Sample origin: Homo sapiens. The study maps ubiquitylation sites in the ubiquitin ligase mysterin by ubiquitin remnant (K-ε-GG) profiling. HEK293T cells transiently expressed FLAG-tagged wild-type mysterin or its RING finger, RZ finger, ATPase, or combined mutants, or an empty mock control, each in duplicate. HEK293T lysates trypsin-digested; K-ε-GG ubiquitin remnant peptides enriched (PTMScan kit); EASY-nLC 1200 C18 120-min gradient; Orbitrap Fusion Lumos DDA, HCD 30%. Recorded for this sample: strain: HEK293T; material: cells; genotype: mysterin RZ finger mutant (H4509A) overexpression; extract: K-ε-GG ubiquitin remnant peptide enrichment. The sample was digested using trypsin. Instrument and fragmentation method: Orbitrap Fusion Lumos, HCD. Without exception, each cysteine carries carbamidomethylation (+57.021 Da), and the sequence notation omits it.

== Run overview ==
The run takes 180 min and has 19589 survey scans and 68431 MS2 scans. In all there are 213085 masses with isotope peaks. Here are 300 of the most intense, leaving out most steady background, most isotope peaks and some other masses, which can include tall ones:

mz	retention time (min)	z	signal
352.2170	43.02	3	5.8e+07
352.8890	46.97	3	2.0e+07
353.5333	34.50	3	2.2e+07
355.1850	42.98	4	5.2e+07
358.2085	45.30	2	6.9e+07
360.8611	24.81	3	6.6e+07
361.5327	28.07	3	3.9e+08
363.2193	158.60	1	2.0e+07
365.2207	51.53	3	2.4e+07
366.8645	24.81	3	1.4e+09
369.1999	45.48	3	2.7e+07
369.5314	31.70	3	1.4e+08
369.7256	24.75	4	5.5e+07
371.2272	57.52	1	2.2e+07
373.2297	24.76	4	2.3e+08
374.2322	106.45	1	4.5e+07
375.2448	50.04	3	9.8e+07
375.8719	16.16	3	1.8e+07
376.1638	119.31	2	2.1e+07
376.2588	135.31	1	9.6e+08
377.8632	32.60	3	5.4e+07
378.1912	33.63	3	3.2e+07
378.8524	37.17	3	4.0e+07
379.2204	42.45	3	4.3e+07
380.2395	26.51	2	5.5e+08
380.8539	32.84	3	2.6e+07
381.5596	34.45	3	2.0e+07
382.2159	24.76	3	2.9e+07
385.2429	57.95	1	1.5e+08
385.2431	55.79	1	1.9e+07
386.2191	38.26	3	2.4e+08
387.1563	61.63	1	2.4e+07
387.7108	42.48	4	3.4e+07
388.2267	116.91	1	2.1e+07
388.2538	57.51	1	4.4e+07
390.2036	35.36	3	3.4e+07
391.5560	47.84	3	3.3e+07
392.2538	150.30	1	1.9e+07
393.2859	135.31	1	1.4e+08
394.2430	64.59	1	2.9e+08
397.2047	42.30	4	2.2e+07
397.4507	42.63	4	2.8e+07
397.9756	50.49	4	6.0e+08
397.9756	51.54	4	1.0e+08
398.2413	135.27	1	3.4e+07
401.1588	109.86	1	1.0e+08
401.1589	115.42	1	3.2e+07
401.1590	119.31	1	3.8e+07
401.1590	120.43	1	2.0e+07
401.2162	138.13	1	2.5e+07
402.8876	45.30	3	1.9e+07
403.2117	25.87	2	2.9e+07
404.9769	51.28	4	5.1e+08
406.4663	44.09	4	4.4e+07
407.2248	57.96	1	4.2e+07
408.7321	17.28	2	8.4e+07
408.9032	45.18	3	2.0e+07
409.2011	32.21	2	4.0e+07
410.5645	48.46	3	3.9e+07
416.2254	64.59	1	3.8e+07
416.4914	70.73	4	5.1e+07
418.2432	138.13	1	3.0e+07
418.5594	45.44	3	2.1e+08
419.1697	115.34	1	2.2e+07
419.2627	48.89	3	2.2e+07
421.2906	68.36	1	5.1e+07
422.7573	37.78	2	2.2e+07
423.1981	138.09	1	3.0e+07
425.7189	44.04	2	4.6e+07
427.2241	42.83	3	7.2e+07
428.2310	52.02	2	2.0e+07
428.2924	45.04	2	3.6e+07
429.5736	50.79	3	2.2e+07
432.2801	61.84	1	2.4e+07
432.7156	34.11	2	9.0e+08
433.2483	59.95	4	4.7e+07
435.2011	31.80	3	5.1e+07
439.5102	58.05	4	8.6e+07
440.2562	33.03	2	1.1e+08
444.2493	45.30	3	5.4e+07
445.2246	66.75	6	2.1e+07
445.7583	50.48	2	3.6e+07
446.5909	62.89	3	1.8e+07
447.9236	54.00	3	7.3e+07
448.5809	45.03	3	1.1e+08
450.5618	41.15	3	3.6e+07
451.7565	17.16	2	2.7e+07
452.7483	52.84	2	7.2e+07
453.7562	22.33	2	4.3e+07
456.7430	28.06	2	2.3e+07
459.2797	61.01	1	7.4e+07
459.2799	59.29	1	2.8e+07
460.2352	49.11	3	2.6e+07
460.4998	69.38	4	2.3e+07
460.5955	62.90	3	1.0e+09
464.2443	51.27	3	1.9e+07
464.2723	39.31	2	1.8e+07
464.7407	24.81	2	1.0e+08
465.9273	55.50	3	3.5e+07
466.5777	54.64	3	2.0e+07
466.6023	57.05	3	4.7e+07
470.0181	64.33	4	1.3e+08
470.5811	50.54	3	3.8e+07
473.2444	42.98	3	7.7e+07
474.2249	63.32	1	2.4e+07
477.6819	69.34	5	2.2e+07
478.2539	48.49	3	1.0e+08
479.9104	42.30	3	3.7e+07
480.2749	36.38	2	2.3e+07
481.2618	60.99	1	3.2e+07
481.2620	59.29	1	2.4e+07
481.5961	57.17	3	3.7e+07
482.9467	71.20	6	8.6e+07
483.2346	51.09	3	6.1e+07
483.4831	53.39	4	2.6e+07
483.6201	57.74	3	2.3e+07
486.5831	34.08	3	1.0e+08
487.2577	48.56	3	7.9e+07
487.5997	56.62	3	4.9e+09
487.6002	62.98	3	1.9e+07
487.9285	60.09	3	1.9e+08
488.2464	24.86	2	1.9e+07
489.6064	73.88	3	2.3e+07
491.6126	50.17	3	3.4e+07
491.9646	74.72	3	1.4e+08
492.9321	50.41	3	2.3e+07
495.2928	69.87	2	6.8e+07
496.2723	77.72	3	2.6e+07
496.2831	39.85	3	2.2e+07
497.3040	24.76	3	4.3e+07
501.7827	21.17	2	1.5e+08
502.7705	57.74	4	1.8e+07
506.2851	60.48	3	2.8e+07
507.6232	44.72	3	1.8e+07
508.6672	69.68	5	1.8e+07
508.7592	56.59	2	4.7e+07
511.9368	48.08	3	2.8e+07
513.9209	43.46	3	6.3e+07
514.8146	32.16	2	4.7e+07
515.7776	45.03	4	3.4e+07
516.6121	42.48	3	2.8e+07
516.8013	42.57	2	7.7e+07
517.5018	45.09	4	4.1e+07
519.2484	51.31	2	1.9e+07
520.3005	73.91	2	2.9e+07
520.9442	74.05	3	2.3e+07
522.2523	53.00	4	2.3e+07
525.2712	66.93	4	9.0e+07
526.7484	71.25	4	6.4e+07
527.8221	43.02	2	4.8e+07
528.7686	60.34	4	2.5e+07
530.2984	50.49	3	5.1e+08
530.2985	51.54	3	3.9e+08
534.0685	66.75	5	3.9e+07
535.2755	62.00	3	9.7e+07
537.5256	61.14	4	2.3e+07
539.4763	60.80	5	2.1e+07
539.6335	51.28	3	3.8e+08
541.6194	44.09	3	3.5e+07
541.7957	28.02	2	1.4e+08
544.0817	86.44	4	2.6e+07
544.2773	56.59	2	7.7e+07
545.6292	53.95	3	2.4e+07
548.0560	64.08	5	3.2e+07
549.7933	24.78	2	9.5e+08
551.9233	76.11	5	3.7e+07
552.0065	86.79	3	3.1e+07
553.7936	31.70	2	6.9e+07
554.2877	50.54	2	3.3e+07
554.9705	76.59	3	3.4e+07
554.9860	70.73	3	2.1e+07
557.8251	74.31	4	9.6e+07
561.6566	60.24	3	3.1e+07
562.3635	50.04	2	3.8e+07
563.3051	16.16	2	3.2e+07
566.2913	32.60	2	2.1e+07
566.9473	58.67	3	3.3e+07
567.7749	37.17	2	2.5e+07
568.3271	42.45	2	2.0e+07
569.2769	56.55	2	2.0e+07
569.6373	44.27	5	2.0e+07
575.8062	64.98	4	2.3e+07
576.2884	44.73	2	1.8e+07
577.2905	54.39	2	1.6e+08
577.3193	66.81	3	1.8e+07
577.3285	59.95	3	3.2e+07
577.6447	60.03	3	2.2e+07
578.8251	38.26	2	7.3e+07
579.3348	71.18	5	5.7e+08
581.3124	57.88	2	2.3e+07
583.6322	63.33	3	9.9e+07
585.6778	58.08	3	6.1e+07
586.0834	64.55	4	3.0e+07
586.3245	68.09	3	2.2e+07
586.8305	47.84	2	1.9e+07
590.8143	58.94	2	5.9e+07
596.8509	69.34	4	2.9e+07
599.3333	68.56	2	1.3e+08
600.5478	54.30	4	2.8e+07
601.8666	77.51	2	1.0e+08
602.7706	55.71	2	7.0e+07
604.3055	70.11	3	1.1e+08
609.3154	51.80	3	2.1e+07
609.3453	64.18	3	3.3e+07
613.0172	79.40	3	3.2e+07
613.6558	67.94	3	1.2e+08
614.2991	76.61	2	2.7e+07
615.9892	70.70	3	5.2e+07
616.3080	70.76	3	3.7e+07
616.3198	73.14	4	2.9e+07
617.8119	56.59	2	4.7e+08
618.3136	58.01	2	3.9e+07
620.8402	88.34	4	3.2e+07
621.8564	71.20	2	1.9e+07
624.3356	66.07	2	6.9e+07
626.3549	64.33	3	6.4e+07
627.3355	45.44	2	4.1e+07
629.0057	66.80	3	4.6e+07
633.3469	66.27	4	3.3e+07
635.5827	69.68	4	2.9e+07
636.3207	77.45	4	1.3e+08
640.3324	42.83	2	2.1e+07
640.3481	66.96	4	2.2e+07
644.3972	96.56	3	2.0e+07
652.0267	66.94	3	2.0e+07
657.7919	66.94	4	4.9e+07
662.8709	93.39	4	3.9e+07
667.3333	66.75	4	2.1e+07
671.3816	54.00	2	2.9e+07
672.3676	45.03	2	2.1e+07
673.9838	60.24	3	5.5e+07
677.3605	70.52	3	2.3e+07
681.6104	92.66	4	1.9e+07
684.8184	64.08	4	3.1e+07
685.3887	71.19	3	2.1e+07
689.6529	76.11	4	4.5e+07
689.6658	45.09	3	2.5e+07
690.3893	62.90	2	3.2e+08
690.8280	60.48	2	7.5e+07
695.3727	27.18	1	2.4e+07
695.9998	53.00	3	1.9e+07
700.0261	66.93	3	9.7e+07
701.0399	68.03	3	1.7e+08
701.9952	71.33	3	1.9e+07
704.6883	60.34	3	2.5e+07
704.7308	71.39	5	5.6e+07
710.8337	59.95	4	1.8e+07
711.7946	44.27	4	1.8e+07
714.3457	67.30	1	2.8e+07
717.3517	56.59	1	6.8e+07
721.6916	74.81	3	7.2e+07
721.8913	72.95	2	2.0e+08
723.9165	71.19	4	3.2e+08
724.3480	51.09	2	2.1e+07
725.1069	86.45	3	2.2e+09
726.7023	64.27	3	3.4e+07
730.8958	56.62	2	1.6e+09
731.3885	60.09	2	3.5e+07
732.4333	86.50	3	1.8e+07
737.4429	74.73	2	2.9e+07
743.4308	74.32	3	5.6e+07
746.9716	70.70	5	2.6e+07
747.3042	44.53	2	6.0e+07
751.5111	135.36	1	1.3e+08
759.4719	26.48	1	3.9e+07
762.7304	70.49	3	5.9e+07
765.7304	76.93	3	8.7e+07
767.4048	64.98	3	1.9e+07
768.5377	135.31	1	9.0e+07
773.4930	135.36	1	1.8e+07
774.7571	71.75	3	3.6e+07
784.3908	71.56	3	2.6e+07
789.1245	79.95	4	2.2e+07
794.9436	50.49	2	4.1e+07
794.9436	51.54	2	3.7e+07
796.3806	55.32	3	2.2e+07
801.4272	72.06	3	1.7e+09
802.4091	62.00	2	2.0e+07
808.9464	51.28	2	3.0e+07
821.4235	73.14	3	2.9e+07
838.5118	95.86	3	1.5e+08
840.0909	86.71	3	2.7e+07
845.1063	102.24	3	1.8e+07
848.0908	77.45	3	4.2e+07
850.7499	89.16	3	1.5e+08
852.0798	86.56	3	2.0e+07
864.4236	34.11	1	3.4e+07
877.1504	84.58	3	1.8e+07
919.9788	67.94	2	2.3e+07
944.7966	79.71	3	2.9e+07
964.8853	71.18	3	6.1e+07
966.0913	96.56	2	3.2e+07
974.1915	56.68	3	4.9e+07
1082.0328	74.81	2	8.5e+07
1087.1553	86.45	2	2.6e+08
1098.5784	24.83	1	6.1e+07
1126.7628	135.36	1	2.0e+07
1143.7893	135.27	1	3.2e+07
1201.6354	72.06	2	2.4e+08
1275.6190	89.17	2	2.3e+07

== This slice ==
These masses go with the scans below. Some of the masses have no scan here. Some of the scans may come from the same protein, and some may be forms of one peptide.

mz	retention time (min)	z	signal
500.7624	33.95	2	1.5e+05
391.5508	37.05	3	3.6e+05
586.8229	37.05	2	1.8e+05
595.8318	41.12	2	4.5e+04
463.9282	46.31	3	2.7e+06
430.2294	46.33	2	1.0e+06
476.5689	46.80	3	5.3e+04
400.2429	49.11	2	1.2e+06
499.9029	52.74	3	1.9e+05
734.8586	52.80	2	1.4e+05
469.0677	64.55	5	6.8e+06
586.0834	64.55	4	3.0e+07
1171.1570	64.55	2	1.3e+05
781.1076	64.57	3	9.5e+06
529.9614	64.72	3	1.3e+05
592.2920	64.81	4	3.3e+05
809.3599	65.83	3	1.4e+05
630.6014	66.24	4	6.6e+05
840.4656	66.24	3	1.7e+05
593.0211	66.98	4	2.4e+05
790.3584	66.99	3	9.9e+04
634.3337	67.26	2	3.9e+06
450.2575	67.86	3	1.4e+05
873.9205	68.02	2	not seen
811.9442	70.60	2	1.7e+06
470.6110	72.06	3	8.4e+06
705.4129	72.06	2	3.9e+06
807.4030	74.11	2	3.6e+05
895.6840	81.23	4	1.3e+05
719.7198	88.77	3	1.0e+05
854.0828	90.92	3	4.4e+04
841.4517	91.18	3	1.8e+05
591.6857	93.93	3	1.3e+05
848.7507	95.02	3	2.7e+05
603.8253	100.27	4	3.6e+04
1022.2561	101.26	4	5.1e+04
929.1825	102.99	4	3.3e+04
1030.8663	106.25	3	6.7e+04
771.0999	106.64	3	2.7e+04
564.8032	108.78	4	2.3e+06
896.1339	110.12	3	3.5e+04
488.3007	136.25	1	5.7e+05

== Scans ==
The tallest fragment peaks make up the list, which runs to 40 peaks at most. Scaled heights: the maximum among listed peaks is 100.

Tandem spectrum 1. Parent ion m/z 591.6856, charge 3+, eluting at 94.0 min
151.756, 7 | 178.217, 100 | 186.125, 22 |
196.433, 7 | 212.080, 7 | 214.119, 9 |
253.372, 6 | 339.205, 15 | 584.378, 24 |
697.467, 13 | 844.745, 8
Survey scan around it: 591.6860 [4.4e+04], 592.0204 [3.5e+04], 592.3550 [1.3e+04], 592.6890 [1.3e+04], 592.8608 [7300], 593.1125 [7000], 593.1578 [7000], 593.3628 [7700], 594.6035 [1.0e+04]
Assigned peaks:
ion	m/z
y5	584.378
y6 +I	697.467
b2 +NV	214.119
a2	186.125
int IPQ	339.205
Peptide candidates:
* NVNVFK(gg)FIIPQIVK (tentative)
Source protein: L-lactate dehydrogenase B chain (LDHB, P07195), if the peptide is right

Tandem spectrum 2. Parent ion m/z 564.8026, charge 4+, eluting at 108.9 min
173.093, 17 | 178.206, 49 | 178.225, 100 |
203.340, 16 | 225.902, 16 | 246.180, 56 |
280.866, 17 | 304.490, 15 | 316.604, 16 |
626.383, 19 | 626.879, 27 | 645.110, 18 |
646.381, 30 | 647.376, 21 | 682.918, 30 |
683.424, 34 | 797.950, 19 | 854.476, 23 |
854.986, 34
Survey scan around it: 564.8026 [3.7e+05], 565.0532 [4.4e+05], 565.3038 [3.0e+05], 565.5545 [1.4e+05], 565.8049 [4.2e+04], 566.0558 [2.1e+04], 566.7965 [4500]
Assigned peaks: no ion series assigned
Peptide candidates: unidentified

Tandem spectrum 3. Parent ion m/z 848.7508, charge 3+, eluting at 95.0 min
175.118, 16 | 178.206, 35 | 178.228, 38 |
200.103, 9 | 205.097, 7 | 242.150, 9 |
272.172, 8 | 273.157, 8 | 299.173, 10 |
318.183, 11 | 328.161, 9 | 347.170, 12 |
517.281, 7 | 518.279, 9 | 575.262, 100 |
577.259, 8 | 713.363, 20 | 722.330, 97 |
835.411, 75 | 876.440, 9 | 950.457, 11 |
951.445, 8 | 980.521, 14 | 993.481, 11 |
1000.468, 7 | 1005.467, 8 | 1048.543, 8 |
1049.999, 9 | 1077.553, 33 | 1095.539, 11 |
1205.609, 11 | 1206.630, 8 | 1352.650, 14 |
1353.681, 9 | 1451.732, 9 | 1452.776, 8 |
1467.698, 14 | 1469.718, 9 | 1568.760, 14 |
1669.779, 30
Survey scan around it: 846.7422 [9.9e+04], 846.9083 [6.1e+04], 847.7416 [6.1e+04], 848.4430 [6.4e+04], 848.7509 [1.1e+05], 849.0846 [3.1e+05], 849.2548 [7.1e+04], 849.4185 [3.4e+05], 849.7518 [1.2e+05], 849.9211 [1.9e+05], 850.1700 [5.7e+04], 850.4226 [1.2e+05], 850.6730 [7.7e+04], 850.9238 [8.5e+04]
Assigned peaks:
ion	m/z
y1 +R	175.118
y3 +GD	347.170
y5 +PM	575.262
y6 +F	722.330
y7 +I	835.411
y9 +QK(gg)	1205.609
y12 +TDF	1568.760
y13 +T	1669.779
y15²⁺ +MV	950.457
y17²⁺ +AQ	1049.999
b2 +FG	205.097
b3 +I	318.183
b5 +QA	517.281
b10	1077.553
b13 +DFQ	1467.698
y14-NH3²⁺	876.440
y16-H2O²⁺	1005.467
int QA	200.103
int IQ	242.150
int GIQ	299.173
int QAQ	328.161
Peptide candidates:
* FGIQAQMVTTDFQK(gg)IFPMGDR (firm)
Source protein: Proteasome subunit beta type-3 (PSMB3, P49720)

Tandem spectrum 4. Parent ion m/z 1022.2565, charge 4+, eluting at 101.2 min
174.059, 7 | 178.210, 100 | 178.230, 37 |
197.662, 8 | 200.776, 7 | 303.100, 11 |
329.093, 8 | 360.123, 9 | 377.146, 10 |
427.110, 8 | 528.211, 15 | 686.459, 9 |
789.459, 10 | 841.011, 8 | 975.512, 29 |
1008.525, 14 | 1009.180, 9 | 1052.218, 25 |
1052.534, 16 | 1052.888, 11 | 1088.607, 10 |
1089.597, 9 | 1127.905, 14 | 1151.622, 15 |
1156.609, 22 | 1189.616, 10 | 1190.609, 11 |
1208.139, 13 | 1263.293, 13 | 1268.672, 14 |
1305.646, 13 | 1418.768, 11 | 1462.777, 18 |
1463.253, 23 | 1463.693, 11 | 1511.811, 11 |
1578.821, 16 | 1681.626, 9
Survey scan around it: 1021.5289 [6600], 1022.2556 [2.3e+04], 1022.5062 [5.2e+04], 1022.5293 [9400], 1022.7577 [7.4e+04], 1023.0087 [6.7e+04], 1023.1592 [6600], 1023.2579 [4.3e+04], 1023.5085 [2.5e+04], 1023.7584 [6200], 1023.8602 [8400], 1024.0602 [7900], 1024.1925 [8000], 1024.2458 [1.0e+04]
Assigned peaks:
ion	m/z
y6	789.459
y8 +AD	975.512
y9 +L	1088.607
y20²⁺	1151.622
y22²⁺ +AY	1268.672
y26²⁺	1511.811
y28³⁺ +LM	1089.597
y30³⁺ +SN	1156.609
y31³⁺ +V	1189.616
b1 +(ac)-M	174.059
b2 +E	303.100
b3 +G	360.123
Peptide candidates:
* (ac)-MEGCVSNLMVCNLAYSGKLEELKESILADK(gg)SLATR (good)
Source protein: 26S proteasome non-ATPase regulatory subunit 10 (PSMD10, O75832)

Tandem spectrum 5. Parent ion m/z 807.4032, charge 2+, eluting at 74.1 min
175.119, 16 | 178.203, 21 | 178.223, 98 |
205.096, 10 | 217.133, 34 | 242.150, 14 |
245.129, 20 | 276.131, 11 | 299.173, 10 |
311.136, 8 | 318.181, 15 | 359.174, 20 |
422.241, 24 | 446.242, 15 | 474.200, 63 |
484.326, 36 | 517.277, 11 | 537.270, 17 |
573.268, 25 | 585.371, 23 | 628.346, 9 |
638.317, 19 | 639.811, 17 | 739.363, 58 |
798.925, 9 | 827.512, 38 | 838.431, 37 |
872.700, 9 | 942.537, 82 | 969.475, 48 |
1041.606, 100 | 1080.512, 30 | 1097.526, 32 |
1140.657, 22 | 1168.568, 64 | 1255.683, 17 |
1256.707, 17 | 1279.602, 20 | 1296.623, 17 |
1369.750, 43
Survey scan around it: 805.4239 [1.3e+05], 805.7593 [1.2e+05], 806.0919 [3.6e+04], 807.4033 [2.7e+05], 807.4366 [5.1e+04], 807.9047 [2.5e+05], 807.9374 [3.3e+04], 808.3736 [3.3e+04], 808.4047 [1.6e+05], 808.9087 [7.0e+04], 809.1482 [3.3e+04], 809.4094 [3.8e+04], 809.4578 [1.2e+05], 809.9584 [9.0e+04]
Compared with scan 3, the neutral mass is about 930.44 Da lighter. Recurring here: scan 3's b2, b3 and b5. Moved by the same mass: scan 3's y12 to 638.317 (y5 here).
Assigned peaks:
ion	m/z
y3 +FQK	422.241
y4 +D	537.270
y5 +T	638.317
y6 +T	739.363
y7 +V	838.431
y8 +M	969.475
y9 +Q	1097.526
y10 +A	1168.568
y11 +Q	1296.623
b2 +FG	205.096
b3 +I	318.181
b4 +Q	446.242
b5 +A	517.277
y9-NH3	1080.512
y11-NH3	1279.602
y11-H2O²⁺	639.811
int GIQ	299.173
int QMV	359.174
Peptide candidates:
* FGIQAQMVTTDFQK (firm)
Source protein: Proteasome subunit beta type-3 (PSMB3, P49720)

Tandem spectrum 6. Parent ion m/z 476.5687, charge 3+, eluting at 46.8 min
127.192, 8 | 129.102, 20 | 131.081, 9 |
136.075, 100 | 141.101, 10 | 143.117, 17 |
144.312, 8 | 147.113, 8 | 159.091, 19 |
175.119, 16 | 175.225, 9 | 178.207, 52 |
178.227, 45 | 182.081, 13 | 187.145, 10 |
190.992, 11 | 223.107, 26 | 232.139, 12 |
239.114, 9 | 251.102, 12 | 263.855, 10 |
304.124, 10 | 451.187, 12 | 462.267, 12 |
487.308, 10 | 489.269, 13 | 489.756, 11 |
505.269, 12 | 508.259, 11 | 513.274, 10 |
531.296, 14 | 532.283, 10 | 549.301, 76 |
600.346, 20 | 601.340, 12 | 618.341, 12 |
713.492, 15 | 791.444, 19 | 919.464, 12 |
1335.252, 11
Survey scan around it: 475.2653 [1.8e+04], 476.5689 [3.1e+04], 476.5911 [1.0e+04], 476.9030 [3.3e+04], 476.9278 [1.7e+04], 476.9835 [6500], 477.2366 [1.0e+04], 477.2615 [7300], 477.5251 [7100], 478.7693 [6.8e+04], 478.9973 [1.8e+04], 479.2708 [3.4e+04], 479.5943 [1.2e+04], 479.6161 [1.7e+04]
Assigned peaks:
ion	m/z
y1 +R	175.119
y4 +TVS	462.267
y5 +S	549.301
y6 +K(gg)	791.444
y7²⁺ +W	489.269
b2 +YS	251.102
b4 +AE	451.187
y5-H2O	531.296
b3-H2O	304.124
a2	223.107
Imm-Y	136.075
Imm-W	159.091
Peptide candidates:
* YSAEWK(gg)STVSR (firm)
Source protein: Isoleucine--tRNA ligase, cytoplasmic (IARS1, P41252)

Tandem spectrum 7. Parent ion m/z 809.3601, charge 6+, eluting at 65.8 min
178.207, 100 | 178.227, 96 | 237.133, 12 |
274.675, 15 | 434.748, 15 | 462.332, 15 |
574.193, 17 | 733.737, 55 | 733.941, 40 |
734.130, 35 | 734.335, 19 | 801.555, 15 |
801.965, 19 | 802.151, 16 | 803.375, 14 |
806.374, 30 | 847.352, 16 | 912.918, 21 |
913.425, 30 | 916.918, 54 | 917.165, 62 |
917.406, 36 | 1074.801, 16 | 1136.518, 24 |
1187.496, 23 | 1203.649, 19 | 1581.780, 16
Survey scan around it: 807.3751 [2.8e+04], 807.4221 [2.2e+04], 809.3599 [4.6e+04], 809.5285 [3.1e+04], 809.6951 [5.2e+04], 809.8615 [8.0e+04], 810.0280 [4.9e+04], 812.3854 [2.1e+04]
Assigned peaks: no ion series assigned
Peptide candidates: no reliable match

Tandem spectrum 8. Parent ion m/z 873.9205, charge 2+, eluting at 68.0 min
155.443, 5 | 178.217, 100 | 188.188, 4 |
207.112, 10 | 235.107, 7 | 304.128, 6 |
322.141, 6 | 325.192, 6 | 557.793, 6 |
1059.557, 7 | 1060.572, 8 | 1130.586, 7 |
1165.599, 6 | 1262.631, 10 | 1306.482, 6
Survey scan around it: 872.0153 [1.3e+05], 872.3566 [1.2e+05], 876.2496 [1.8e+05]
Assigned peaks:
ion	m/z
y9	1165.599
y10 +P	1262.631
b2 +AY	235.107
b3 +S	322.141
b3-H2O	304.128
a2	207.112
Peptide candidates:
* AYSYPLNSYELK(gg)AN (good)
Source protein: Transmembrane protein 39A (TMEM39A, Q9NV64)

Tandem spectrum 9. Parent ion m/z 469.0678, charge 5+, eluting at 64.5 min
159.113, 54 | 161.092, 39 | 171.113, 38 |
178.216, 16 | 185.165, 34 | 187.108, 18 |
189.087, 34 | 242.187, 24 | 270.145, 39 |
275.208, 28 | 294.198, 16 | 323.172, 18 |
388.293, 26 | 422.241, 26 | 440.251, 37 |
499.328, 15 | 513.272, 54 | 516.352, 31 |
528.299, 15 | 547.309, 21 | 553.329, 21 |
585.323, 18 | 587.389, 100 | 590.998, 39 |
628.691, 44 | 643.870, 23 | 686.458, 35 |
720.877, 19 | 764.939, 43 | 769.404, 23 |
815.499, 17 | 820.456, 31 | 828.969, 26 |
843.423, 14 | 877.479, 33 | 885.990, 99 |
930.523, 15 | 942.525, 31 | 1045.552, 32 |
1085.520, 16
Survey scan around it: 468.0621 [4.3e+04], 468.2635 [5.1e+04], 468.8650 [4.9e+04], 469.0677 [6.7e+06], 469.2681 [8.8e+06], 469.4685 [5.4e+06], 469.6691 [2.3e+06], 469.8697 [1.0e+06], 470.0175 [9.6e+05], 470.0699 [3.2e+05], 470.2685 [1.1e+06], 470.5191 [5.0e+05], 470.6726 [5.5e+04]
Assigned peaks:
ion	m/z
y2 +KK	275.208
y3 +L	388.293
y4 +Q	516.352
y5 +A	587.389
y5²⁺	294.198
y6 +V	686.458
y7 +E	815.499
y8 +D	930.523
y9 +D	1045.552
y11²⁺ +LK	643.870
y12²⁺ +K(gg)	764.939
y13²⁺ +Q	828.969
y14²⁺ +N	885.990
y14³⁺	590.998
y15²⁺ +I	942.525
y15³⁺	628.691
b2 +GL	171.113
b9²⁺	528.299
y4-NH3	499.328
y13-NH3²⁺	820.456
y14-NH3²⁺	877.479
b5-H2O	440.251
int SV-CO	159.113
int TS-CO	161.092
int SV	187.108
int TS	189.087
int LK	242.187
Peptide candidates:
* GLTSVINQK(gg)LKDDEVAQLKK (firm)
Source protein: L-lactate dehydrogenase B chain (LDHB, P07195)

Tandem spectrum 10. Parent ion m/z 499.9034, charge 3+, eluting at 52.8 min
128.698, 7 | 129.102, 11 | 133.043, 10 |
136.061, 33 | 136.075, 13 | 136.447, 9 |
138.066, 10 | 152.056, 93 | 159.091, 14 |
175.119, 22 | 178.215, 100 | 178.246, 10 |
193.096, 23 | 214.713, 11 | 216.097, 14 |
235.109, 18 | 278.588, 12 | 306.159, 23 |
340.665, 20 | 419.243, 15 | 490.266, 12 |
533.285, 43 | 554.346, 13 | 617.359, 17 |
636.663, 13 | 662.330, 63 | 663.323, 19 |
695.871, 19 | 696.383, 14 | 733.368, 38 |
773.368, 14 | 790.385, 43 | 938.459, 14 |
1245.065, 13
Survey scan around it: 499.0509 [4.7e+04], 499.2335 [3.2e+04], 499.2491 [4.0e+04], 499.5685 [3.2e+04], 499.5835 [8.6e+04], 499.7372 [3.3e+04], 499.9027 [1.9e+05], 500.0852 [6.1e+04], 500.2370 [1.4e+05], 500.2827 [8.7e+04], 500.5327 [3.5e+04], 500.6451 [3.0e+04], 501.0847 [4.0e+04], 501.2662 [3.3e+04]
Assigned peaks:
ion	m/z
y1 +R	175.119
y2 +M	306.159
y3 +L	419.243
y4 +N	533.285
y5 +E	662.330
y6 +A	733.368
y7 +G	790.385
Imm-C(cam)	133.043
Peptide candidates:
* SK(gg)ACFGAENLMR (firm)
Source protein: Guanine nucleotide-binding protein-like 3-like protein (GNL3L, Q9NVN8)

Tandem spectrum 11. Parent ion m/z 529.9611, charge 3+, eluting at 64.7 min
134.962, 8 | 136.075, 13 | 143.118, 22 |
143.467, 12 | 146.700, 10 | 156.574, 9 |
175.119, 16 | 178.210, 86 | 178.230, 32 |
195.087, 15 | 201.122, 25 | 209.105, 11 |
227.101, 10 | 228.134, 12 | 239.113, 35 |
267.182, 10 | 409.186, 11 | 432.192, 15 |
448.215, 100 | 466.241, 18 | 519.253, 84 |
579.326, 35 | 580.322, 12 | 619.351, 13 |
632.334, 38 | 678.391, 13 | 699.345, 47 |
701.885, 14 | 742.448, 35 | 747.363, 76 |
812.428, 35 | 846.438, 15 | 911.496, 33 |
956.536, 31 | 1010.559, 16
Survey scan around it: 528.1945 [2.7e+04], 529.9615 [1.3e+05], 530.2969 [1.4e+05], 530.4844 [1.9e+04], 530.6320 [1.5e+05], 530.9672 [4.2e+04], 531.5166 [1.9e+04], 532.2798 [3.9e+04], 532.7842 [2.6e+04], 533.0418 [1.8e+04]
Assigned peaks:
ion	m/z
y1 +R	175.119
y4 +GSE	448.215
y5 +A	519.253
y6 +L	632.334
y7 +D	747.363
y8 +V	846.438
y11²⁺ +ISL	580.322
b6	742.448
b8 +VD	956.536
int IS	201.122
Peptide candidates:
* VSK(gg)ISLVDLAGSER (firm)
Source protein: Kinesin-like protein KIF1A (KIF1A, Q12756) (or a close relative)

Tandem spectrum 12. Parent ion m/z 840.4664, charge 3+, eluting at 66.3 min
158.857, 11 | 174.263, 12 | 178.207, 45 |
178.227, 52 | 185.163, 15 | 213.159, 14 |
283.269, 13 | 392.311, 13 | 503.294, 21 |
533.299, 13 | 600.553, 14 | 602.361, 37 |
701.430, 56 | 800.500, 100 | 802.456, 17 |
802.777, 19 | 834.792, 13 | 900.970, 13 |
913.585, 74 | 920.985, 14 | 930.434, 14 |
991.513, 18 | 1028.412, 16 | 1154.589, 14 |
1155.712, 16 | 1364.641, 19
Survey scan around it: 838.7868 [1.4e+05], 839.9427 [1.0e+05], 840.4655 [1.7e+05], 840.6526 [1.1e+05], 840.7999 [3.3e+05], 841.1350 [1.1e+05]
Assigned peaks:
ion	m/z
y5	503.294
y6 +V	602.361
y7 +V	701.430
y8 +V	800.500
y9 +I	913.585
y10 +K(gg)	1155.712
y22³⁺	802.777
b2 +IV	213.159
b9	991.513
b16-H2O²⁺	900.970
a2	185.163
parent-NH3³⁺	834.792
Peptide candidates:
* IVADKDYSVTANSK(gg)IVVVTAGVR (good)
Source protein: L-lactate dehydrogenase B chain (LDHB, P07195)

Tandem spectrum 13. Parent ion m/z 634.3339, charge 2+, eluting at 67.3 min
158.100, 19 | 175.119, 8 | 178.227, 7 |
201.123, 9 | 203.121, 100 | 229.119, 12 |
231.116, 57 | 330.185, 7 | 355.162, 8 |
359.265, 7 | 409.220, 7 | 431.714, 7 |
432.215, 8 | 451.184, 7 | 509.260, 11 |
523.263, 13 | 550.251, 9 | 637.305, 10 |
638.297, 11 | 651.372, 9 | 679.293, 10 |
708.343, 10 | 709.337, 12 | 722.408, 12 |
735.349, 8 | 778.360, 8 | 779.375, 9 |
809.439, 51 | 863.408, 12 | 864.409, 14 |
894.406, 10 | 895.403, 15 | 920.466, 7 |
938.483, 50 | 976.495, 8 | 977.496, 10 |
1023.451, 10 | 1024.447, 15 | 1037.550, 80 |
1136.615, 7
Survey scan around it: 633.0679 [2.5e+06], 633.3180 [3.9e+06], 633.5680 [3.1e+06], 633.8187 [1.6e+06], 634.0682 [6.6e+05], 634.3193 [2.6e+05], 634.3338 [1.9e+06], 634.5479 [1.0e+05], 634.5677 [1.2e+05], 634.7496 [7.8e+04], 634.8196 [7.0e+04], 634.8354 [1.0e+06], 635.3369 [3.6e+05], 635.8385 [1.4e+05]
Assigned peaks:
ion	m/z
y3 +VIK	359.265
y5 +YE	651.372
y6 +A	722.408
y7 +S	809.439
y8 +E	938.483
y9 +V	1037.550
y10 +V	1136.615
b2 +MV	231.116
b3 +V	330.185
y8-H2O	920.466
a2	203.121
int VE-CO	201.123
int VE	229.119
int ESAY	451.184
Peptide candidates:
* MVVESAYEVIK (firm)
Source protein: L-lactate dehydrogenase B chain (LDHB, P07195)

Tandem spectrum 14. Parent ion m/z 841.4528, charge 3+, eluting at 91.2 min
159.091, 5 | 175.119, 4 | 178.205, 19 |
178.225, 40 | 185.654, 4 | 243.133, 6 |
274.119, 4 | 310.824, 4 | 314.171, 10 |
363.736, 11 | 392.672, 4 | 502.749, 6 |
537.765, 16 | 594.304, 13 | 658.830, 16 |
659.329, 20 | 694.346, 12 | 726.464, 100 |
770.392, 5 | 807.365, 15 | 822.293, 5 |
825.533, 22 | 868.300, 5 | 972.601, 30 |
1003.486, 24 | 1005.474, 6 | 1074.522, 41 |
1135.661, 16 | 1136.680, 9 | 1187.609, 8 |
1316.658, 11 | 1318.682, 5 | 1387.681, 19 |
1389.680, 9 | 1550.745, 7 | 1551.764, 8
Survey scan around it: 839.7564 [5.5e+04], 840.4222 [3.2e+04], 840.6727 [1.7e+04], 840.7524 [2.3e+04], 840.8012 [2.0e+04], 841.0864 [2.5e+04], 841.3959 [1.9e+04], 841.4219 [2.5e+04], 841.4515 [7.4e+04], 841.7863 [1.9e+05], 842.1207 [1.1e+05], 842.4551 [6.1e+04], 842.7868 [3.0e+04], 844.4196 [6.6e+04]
Assigned peaks:
ion	m/z
y1 +R	175.119
y5	726.464
y5²⁺	363.736
y6 +V	825.533
y7 +F	972.601
y8 +Y	1135.661
b7	807.365
b9 +PV	1003.486
b10 +A	1074.522
b10²⁺	537.765
b11 +L	1187.609
b11²⁺	594.304
b12 +E	1316.658
b12²⁺	658.830
b13 +A	1387.681
b13²⁺	694.346
b14 +Y	1550.745
int LE	243.133
int ALE	314.171
b12²⁺+i	659.329
Peptide candidates:
* (pyro)-QISQEHTPVALEAYFVPLVK(gg)R (firm)
Source protein: Serine/threonine-protein phosphatase 2A 65 kDa regulatory subunit A beta isoform (PPP2R1B, P30154)

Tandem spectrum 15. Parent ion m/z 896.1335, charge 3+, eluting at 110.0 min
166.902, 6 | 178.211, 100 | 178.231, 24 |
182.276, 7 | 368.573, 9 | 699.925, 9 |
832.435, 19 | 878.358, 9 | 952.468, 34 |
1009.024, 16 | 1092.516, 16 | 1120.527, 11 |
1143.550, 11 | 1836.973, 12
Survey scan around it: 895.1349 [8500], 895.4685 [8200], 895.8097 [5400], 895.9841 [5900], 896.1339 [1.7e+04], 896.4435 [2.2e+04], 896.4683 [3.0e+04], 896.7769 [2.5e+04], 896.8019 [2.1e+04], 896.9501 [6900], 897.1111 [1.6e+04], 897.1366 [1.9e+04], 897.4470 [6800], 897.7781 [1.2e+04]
Assigned peaks:
ion	m/z
y7	878.358
y8 +K(gg)	1120.527
y15²⁺	952.468
y16²⁺ +I	1009.024
Peptide candidates:
* ITLNDLIPAFQNLLK(gg)DCEAEVR (tentative)
Source protein: Serine/threonine-protein phosphatase 2A 65 kDa regulatory subunit A beta isoform (PPP2R1B, P30154), if the peptide is right

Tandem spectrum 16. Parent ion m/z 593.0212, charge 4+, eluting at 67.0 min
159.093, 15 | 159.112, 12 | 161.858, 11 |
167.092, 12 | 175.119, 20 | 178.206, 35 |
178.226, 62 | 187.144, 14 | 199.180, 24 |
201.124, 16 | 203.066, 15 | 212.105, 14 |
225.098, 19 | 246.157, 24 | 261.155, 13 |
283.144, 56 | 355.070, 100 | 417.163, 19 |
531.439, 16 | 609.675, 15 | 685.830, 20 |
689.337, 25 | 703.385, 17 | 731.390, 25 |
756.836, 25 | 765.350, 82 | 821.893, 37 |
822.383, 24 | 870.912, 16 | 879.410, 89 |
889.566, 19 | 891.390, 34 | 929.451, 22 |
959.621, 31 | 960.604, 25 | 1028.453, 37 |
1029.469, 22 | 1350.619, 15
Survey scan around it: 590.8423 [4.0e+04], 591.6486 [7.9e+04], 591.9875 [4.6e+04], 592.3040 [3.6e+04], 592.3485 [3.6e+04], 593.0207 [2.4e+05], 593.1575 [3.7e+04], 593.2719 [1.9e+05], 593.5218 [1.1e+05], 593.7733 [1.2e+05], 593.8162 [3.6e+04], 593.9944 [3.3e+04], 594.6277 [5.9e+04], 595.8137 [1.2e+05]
Assigned peaks:
ion	m/z
y1 +R	175.119
y2 +A	246.157
y5 +WQE	689.337
y7 +SD	891.390
y8 +H	1028.453
y11²⁺ +CK(gg)V	765.350
y12²⁺ +I	821.893
y13²⁺ +D	879.410
y11-NH3²⁺	756.836
a2	283.144
int DS	203.066
int HS	225.098
int DSVD	417.163
Imm-W	159.093
Peptide candidates:
* YFDSVDICK(gg)VHSDWQEAR (good)
Source protein: Calpain-15 (CAPN15, O75808)

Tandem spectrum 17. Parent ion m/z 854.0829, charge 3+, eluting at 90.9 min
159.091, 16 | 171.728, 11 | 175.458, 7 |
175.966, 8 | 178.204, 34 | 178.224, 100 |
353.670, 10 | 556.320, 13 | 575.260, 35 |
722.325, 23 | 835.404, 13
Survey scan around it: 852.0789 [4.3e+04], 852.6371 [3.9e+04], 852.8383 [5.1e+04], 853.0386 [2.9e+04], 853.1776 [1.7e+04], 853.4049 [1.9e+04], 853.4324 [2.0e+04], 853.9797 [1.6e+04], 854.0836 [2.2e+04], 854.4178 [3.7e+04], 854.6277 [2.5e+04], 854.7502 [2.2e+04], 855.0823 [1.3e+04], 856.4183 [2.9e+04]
Against scan 3, the neutral mass is about 16.00 Da heavier. Shared peaks include that scan's y5, y6 and y7.
Assigned peaks:
ion	m/z
y5	575.260
y6 +F	722.325
y7 +I	835.404
Peptide candidates:
* FGIQAQM(ox)VTTDFQK(gg)IFPMGDR (tentative)
Source protein: Proteasome subunit beta type-3 (PSMB3, P49720), if the peptide is right

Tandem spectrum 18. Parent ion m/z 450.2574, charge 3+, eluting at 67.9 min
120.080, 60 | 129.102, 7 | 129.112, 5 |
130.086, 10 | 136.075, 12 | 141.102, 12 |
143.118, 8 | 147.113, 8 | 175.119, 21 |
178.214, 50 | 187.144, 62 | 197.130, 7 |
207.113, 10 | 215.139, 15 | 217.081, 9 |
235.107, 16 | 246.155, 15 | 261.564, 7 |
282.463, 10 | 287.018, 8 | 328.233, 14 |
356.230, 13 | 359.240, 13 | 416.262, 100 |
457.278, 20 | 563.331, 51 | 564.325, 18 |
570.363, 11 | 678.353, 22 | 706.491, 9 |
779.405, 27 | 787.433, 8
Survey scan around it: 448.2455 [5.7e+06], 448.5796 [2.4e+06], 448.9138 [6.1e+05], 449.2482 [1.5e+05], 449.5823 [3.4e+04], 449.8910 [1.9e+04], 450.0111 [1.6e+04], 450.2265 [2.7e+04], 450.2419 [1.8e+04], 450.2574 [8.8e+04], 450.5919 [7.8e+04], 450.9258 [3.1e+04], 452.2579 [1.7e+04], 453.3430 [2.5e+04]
Assigned peaks:
ion	m/z
y1 +R	175.119
y2 +A	246.155
y3 +L	359.240
y4 +G	416.262
y5 +F	563.331
y6 +D	678.353
y7 +T	779.405
b2 +TL	215.139
b3 +K(gg)	457.278
b4 +I	570.363
b2-H2O	197.130
a2	187.144
int TD	217.081
int LK(gg)-CO	328.233
int LK(gg)	356.230
Imm-F	120.080
Imm-R	129.112
Peptide candidates:
* TLK(gg)ITDFGLAR (firm)
Source protein: Mitogen-activated protein kinase kinase kinase 21 (MAP3K21, Q5TCX8) (or a close relative)

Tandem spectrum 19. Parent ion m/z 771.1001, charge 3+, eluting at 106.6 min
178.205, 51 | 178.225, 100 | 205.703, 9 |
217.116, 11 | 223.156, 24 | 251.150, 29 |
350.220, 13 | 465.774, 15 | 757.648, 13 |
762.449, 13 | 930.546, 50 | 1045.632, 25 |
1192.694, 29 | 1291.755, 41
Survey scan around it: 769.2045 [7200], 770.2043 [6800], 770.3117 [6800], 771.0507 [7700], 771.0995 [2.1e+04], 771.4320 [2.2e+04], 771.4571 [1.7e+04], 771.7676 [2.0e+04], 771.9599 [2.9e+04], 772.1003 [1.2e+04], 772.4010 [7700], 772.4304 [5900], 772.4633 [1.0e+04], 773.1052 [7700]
Assigned peaks:
ion	m/z
y6	762.449
y8 +PA	930.546
y8²⁺	465.774
Peptide candidates:
* AMGPK(gg)ITLNDLIPAFQNLLK (tentative)
Source protein: Serine/threonine-protein phosphatase 2A 65 kDa regulatory subunit A beta isoform (PPP2R1B, P30154), if the peptide is right

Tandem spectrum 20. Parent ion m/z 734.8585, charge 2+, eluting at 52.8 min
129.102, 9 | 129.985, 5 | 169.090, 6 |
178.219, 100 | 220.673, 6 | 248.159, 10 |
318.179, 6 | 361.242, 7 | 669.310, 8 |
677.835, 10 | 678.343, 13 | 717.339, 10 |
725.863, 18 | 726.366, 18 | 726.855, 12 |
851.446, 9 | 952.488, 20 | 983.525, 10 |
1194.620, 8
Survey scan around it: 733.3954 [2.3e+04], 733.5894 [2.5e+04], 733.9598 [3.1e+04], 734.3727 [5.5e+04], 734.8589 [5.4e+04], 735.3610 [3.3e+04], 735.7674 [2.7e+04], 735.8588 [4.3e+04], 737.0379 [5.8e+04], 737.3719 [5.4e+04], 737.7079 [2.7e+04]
Assigned peaks:
ion	m/z
y2 +TK	248.159
y3 +L	361.242
y7	851.446
y8 +T	952.488
y9 +K(gg)	1194.620
y10²⁺ +C	677.835
y1-H2O	129.102
y10²⁺+i	678.343
Peptide candidates:
* NCK(gg)TDFEVLTK (firm)
Source protein: Dual specificity mitogen-activated protein kinase kinase 7 (MAP2K7, O14733)

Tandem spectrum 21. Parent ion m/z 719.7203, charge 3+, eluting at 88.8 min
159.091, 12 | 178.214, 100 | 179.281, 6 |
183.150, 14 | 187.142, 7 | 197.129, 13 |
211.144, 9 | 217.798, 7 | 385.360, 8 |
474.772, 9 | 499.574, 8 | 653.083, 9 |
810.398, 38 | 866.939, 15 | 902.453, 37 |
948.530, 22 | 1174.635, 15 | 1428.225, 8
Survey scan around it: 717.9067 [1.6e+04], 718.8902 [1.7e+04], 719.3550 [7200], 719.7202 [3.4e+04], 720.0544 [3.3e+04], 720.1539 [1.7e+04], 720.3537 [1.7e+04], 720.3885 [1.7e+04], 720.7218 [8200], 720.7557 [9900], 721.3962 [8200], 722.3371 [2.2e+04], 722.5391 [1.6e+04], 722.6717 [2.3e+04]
Assigned peaks:
ion	m/z
y7	948.530
y7²⁺	474.772
y9 +PE	1174.635
y13²⁺	810.398
y14²⁺ +I	866.939
b2-H2O	197.129
a2	187.142
Peptide candidates:
* LTLPIPSTCPEPFAK(gg)LMK (tentative)
* LTLPIPSTCPEPFAKLMK(gg) (speculative)
The site of the modification is ambiguous.
Source protein: Mitogen-activated protein kinase kinase kinase 21 (MAP3K21, Q5TCX8), if the peptide is right

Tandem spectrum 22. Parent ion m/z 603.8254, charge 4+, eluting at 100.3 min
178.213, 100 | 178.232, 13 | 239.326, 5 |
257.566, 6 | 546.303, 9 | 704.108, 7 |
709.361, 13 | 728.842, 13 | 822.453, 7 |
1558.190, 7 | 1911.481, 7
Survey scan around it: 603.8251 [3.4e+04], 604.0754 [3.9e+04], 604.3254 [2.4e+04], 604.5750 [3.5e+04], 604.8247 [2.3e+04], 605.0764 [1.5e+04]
Assigned peaks:
ion	m/z
y3 +EK(gg)R	546.303
y4 +Y	709.361
y5 +L	822.453
Peptide candidates:
* QIKPYTLMSMVANLLYEK(gg)R (tentative)
Source protein: Proteasome subunit beta type-3 (PSMB3, P49720), if the peptide is right

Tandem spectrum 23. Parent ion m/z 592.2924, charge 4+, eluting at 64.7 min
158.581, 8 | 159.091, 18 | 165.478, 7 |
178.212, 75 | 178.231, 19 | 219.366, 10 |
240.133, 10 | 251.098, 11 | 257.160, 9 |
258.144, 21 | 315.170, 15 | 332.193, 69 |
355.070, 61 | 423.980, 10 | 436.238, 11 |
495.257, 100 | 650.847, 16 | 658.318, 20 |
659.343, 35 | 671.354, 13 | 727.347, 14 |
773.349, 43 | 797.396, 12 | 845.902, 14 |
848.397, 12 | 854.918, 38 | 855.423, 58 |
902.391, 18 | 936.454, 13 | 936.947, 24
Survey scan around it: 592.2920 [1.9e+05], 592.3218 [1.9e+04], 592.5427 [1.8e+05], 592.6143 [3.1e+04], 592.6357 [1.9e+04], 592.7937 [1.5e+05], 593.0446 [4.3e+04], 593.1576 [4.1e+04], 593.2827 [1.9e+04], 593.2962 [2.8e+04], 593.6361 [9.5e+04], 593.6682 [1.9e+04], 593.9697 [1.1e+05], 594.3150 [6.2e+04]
Assigned peaks:
ion	m/z
y3 +GQK	332.193
y4 +Y	495.257
y5 +Y	658.318
y6 +D	773.349
y7 +E	902.391
y11²⁺	727.347
y12²⁺ +K(gg)	848.397
b5	671.354
b9²⁺	659.343
b11²⁺ +FE	797.396
b12²⁺ +D	854.918
b13²⁺ +Y	936.454
y2-H2O	257.160
y2-NH3	258.144
y3-NH3	315.170
b9-NH3²⁺	650.847
b12-H2O²⁺	845.902
Imm-W	159.091
b12²⁺+i	855.423
Peptide candidates:
* KVEQWK(gg)EKFFEDYYGQK (fair)
* KVEQWKEK(gg)FFEDYYGQK (speculative)
The site of the modification is ambiguous.
Source protein: Polycomb group protein ASXL1 (ASXL1, Q8IXJ9)

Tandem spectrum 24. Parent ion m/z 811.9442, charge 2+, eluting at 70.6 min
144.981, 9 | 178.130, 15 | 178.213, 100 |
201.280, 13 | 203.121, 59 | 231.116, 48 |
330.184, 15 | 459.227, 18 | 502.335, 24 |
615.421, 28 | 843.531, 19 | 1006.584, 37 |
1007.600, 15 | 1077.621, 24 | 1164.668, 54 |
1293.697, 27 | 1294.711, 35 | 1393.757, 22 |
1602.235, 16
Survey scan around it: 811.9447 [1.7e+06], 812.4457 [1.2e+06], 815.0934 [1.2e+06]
Relative to scan 13, the neutral mass is about 355.22 Da heavier. Recurring here: scan 13's b2 and b3. Moved by the same mass: that scan's y5 to 1006.584 (y7 here), y6 to 1077.621 (y8 here), y7 to 1164.668 (y9 here), y8 to 1293.697 (y10 here).
Assigned peaks:
ion	m/z
y3 +K(gg)LK	502.335
y4 +I	615.421
y6 +EV	843.531
y7 +Y	1006.584
y8 +A	1077.621
y9 +S	1164.668
y10 +E	1293.697
b2 +MV	231.116
b3 +V	330.184
b4 +E	459.227
a2	203.121
y10+i	1294.711
Peptide candidates:
* MVVESAYEVIK(gg)LK (good)
Source protein: L-lactate dehydrogenase B chain (LDHB, P07195)

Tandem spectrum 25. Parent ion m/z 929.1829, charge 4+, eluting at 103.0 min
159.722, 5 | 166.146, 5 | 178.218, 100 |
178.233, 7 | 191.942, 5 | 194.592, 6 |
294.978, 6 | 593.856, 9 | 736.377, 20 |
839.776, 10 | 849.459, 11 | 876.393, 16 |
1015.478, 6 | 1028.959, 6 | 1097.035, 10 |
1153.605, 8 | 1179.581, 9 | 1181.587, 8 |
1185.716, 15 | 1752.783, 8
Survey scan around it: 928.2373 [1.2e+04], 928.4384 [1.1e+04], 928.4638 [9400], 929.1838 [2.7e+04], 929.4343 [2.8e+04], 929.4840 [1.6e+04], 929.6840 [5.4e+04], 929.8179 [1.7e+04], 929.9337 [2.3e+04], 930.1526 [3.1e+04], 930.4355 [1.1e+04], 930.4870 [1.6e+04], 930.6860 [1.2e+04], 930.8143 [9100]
Assigned peaks:
ion	m/z
y6	736.377
y7 +L	849.459
y10 +GCL	1179.581
y15²⁺	876.393
Peptide candidates:
* LCK(gg)DGTWTTVLVDDMLPCDEAGCLLFSQAQR (tentative)
Source protein: Calpain-15 (CAPN15, O75808), if the peptide is right

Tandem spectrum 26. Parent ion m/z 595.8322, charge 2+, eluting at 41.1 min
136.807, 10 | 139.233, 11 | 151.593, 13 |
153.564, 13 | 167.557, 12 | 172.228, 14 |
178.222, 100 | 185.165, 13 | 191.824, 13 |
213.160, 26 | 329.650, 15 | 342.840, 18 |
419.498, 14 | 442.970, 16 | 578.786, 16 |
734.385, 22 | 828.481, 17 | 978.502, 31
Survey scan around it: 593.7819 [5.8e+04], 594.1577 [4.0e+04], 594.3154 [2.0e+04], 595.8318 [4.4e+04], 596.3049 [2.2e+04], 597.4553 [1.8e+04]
Assigned peaks:
ion	m/z
y7	734.385
y9 +LM	978.502
b2 +VL	213.160
a2	185.165
Peptide candidates:
* VLLMGK(gg)SGSGK (tentative)
* VLLMGKSGSGK(gg) (speculative)
The site of the modification is ambiguous.
Source protein: Ras-related GTP-binding protein A (RRAGA, Q7L523) (or a close relative), if the peptide is right

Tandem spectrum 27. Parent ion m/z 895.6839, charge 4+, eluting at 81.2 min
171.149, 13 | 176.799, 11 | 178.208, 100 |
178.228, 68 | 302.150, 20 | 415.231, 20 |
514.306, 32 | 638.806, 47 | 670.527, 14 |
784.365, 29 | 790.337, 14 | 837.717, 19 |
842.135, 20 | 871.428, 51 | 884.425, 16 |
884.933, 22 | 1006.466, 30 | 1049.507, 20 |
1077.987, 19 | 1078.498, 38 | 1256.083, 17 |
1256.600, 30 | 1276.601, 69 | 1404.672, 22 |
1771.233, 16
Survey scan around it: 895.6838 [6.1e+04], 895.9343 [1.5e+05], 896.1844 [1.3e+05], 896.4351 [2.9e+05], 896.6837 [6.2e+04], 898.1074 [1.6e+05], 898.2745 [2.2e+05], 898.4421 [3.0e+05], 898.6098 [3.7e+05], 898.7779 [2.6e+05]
Assigned peaks:
ion	m/z
y6	790.337
y9 +PFK(gg)	1276.601
y9²⁺	638.806
y11 +GA	1404.672
y12²⁺ +Y	784.365
y14²⁺ +SI	884.425
y19²⁺	1077.987
y23²⁺	1256.083
y23³⁺	837.717
a2	171.149
int PGF	302.150
int PGFI	415.231
y14²⁺+i	884.933
Peptide candidates:
* VVPGFIVQGGDPTGTGSGGESIYGAPFK(gg)DEFHSR (tentative)
Source protein: Spliceosome-associated protein CWC27 homolog (CWC27, Q6UX04), if the peptide is right

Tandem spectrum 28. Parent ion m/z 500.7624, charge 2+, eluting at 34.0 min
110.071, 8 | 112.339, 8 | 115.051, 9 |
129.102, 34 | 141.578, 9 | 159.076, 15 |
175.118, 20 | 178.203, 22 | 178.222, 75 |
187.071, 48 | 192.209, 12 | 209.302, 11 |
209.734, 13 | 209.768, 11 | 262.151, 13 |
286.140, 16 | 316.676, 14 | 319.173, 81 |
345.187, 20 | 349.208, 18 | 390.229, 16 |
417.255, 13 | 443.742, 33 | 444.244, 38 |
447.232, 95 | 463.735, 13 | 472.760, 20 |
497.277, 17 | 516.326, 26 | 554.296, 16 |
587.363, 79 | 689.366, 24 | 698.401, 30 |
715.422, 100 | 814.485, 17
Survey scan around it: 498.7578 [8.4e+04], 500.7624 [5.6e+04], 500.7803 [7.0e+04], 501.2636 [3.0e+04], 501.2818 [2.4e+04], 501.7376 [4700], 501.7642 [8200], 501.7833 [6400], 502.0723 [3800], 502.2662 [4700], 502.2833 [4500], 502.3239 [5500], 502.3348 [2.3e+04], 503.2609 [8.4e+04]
Assigned peaks:
ion	m/z
y1 +R	175.118
y2 +S	262.151
y3 +G	319.173
y4 +Q	447.232
y5 +K(gg)	689.366
y5²⁺	345.187
b4	554.296
Peptide candidates:
* (pyro)-QSLK(gg)QGSR (firm)
Source protein: E3 ubiquitin-protein ligase RAD18 (RAD18, Q9NS91)

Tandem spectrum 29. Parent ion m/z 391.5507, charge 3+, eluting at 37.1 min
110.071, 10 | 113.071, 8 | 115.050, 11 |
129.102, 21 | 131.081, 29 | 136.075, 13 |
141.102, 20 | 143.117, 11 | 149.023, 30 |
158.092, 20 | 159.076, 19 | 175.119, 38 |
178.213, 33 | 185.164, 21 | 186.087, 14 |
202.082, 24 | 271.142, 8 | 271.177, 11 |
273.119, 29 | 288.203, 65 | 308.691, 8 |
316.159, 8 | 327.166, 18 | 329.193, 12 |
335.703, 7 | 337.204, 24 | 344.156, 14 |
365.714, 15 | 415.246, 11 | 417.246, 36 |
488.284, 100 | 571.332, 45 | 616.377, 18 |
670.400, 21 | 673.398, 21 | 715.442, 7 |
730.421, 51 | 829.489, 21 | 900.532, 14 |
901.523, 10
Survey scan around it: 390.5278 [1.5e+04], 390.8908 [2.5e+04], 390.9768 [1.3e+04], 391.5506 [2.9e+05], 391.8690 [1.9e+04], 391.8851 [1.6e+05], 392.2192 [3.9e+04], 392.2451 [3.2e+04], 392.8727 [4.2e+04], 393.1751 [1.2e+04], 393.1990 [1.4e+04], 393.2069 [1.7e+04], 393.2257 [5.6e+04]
Assigned peaks:
ion	m/z
y1 +R	175.119
y2 +I	288.203
y3 +E	417.246
y4 +A	488.284
y5 +K(gg)	730.421
y5²⁺	365.714
y6 +V	829.489
y6²⁺	415.246
y7 +A	900.532
b2 +AS	159.076
b3 +N	273.119
b4 +A	344.156
y1-NH3	158.092
y2-NH3	271.177
a2	131.081
a4	316.159
int NA	186.087
int SN	202.082
Peptide candidates:
* ASNAVK(gg)AEIR (firm)
Source protein: Serine/threonine-protein phosphatase 2A 65 kDa regulatory subunit A beta isoform (PPP2R1B, P30154)

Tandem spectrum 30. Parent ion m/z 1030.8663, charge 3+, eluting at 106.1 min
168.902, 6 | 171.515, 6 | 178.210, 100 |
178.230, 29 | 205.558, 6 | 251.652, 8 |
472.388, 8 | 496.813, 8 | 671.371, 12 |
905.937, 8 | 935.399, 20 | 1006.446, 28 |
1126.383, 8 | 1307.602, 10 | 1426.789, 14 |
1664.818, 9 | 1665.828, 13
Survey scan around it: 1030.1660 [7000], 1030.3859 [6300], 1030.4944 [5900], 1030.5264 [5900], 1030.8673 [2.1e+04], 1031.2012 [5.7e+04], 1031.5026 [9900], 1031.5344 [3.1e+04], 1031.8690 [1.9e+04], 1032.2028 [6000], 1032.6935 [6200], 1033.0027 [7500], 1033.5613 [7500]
Assigned peaks:
ion	m/z
y8	935.399
y9 +A	1006.446
y12 +TSL	1307.602
y15 +PLF	1664.818
b12	1426.789
y15+i	1665.828
Peptide candidates:
* VLELDSVK(gg)SEIVPLFTSLASDEQDSVR (tentative)
Source protein: Serine/threonine-protein phosphatase 2A 65 kDa regulatory subunit A beta isoform (PPP2R1B, P30154), if the peptide is right

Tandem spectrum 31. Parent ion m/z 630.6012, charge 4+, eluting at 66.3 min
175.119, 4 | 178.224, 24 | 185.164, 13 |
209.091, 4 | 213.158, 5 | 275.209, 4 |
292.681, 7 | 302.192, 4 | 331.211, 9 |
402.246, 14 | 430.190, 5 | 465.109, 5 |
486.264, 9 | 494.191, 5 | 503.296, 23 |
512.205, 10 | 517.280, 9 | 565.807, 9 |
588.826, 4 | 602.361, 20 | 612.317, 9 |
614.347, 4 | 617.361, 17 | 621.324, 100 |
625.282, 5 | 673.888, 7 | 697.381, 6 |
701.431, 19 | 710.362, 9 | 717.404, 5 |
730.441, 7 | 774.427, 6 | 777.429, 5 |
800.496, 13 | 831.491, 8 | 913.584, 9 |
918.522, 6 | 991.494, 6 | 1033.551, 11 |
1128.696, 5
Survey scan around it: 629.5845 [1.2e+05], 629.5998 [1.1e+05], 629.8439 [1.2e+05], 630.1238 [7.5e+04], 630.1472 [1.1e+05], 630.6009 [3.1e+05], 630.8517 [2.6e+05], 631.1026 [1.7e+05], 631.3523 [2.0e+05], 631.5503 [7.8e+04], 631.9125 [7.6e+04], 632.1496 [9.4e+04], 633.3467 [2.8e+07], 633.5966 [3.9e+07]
Same neutral mass as scan 12, in a different charge state and at about the same time. The peaks in common include that scan's b2, b9, y5, y6, y7, y8 and y9.
Assigned peaks:
ion	m/z
y1 +R	175.119
y3 +GV	331.211
y4 +A	402.246
y5 +T	503.296
y6 +V	602.361
y7 +V	701.431
y8 +V	800.496
y9 +I	913.584
b2 +IV	213.158
b9	991.494
y5-NH3	486.264
y6-H2O²⁺	292.681
a2	185.164
int ADKD	430.190
Peptide candidates:
* IVADKDYSVTANSK(gg)IVVVTAGVR (tentative)
* IVADK(gg)DYSVTANSKIVVVTAGVR (speculative)
The site of the modification is ambiguous.
Source protein: L-lactate dehydrogenase B chain (LDHB, P07195)

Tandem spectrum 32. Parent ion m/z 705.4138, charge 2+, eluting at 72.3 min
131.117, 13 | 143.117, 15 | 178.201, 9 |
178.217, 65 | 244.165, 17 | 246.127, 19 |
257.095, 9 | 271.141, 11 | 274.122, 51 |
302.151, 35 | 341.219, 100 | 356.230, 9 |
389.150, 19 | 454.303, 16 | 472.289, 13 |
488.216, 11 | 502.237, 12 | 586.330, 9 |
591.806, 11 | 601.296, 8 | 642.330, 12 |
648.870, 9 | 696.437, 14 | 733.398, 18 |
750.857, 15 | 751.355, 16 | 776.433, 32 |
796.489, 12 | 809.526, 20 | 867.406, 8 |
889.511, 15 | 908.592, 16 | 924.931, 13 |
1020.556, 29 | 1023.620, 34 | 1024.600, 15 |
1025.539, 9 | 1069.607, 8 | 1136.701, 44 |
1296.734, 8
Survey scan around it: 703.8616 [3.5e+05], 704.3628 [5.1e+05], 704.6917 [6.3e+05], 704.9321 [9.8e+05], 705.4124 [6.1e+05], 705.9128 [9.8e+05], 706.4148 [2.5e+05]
Assigned peaks:
ion	m/z
y2 +PK	244.165
y3 +P	341.219
y4 +L	454.303
y5 +K(gg)	696.437
y6 +L	809.526
y7 +V	908.592
y8 +D	1023.620
y9 +L	1136.701
y10 +C	1296.734
y10²⁺	648.870
b2 +IC	274.122
b4 +LD	502.237
b5 +V	601.296
b8 +LK(gg)L	1069.607
a2	246.127
int LK(gg)	356.230
int CLD	389.150
int CLDV	488.216
Peptide candidates:
* ICLDVLK(gg)LPPK (firm)
Source protein: Ubiquitin-conjugating enzyme E2 T (UBE2T, Q9NPD8)

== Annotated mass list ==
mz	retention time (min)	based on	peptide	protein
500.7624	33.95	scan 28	(pyro)-QSLK(gg)QGSR	RAD18
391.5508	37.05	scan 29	ASNAVK(gg)AEIR	PPP2R1B
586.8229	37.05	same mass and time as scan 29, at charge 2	ASNAVK(gg)AEIR	PPP2R1B
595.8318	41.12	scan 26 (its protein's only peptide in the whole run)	VLLMGK(gg)SGSGK (uncertain)	RRAGA (or a close relative), if the peptide is right (rests on one peptide)
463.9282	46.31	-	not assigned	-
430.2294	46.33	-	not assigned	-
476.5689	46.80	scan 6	YSAEWK(gg)STVSR	IARS1
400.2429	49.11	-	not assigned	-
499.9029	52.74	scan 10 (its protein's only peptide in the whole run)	SK(gg)ACFGAENLMR	GNL3L (rests on one peptide)
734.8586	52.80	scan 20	NCK(gg)TDFEVLTK	MAP2K7
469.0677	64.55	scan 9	GLTSVINQK(gg)LKDDEVAQLKK	LDHB
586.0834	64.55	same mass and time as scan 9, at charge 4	GLTSVINQK(gg)LKDDEVAQLKK	LDHB
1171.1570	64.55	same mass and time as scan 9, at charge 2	GLTSVINQK(gg)LKDDEVAQLKK	LDHB
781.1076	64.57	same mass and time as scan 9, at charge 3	GLTSVINQK(gg)LKDDEVAQLKK	LDHB
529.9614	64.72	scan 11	VSK(gg)ISLVDLAGSER	KIF1A (or a close relative)
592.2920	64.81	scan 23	KVEQWK(gg)EKFFEDYYGQK (site uncertain)	ASXL1
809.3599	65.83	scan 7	not assigned	-
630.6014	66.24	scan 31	IVADKDYSVTANSK(gg)IVVVTAGVR (site uncertain)	LDHB
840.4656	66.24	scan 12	IVADKDYSVTANSK(gg)IVVVTAGVR	LDHB
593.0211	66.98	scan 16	YFDSVDICK(gg)VHSDWQEAR	CAPN15
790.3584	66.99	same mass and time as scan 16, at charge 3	YFDSVDICK(gg)VHSDWQEAR	CAPN15
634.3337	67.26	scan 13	MVVESAYEVIK	LDHB
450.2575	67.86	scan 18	TLK(gg)ITDFGLAR	MAP3K21 (or a close relative)
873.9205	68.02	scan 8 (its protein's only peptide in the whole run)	AYSYPLNSYELK(gg)AN	TMEM39A (rests on one peptide)
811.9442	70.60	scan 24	MVVESAYEVIK(gg)LK	LDHB
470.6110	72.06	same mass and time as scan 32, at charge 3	ICLDVLK(gg)LPPK	UBE2T
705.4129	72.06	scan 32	ICLDVLK(gg)LPPK	UBE2T
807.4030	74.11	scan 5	FGIQAQMVTTDFQK	PSMB3
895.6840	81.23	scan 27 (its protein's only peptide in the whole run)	VVPGFIVQGGDPTGTGSGGESIYGAPFK(gg)DEFHSR (uncertain)	CWC27, if the peptide is right (rests on one peptide)
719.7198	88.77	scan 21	LTLPIPSTCPEPFAK(gg)LMK (only a guess)	MAP3K21, if the peptide is right
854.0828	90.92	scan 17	FGIQAQM(ox)VTTDFQK(gg)IFPMGDR (uncertain)	PSMB3, if the peptide is right
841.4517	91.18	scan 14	(pyro)-QISQEHTPVALEAYFVPLVK(gg)R	PPP2R1B
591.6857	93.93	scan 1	NVNVFK(gg)FIIPQIVK (uncertain)	LDHB, if the peptide is right
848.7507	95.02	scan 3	FGIQAQMVTTDFQK(gg)IFPMGDR	PSMB3
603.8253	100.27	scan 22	QIKPYTLMSMVANLLYEK(gg)R (uncertain)	PSMB3, if the peptide is right
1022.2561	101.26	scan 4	(ac)-MEGCVSNLMVCNLAYSGKLEELKESILADK(gg)SLATR	PSMD10
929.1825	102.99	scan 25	LCK(gg)DGTWTTVLVDDMLPCDEAGCLLFSQAQR (uncertain)	CAPN15, if the peptide is right
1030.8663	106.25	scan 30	VLELDSVK(gg)SEIVPLFTSLASDEQDSVR (uncertain)	PPP2R1B, if the peptide is right
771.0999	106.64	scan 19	AMGPK(gg)ITLNDLIPAFQNLLK (uncertain)	PPP2R1B, if the peptide is right
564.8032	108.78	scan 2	not assigned	-
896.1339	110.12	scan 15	ITLNDLIPAFQNLLK(gg)DCEAEVR (uncertain)	PPP2R1B, if the peptide is right
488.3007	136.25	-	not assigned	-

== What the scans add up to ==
- Scans 3 and 5: 2 peptides of Proteasome subunit beta type-3 (PSMB3, P49720). These scans cover residues 28-48 of its 205 residues. Scans 17 and 22 may belong here too.
- Scans 9, 12, 13, 24 and 31: 4 peptides of L-lactate dehydrogenase B chain (LDHB, P07195). These scans cover residues 78-100, 234-246 and 300-319 of its 334 residues. Scan 1 may belong here too.
- Scans 14 and 29: 2 peptides of Serine/threonine-protein phosphatase 2A 65 kDa regulatory subunit A beta isoform (PPP2R1B, P30154). These scans cover residues 126-146 and 170-179 of its 601 residues. Scans 15, 19 and 30 may belong here too.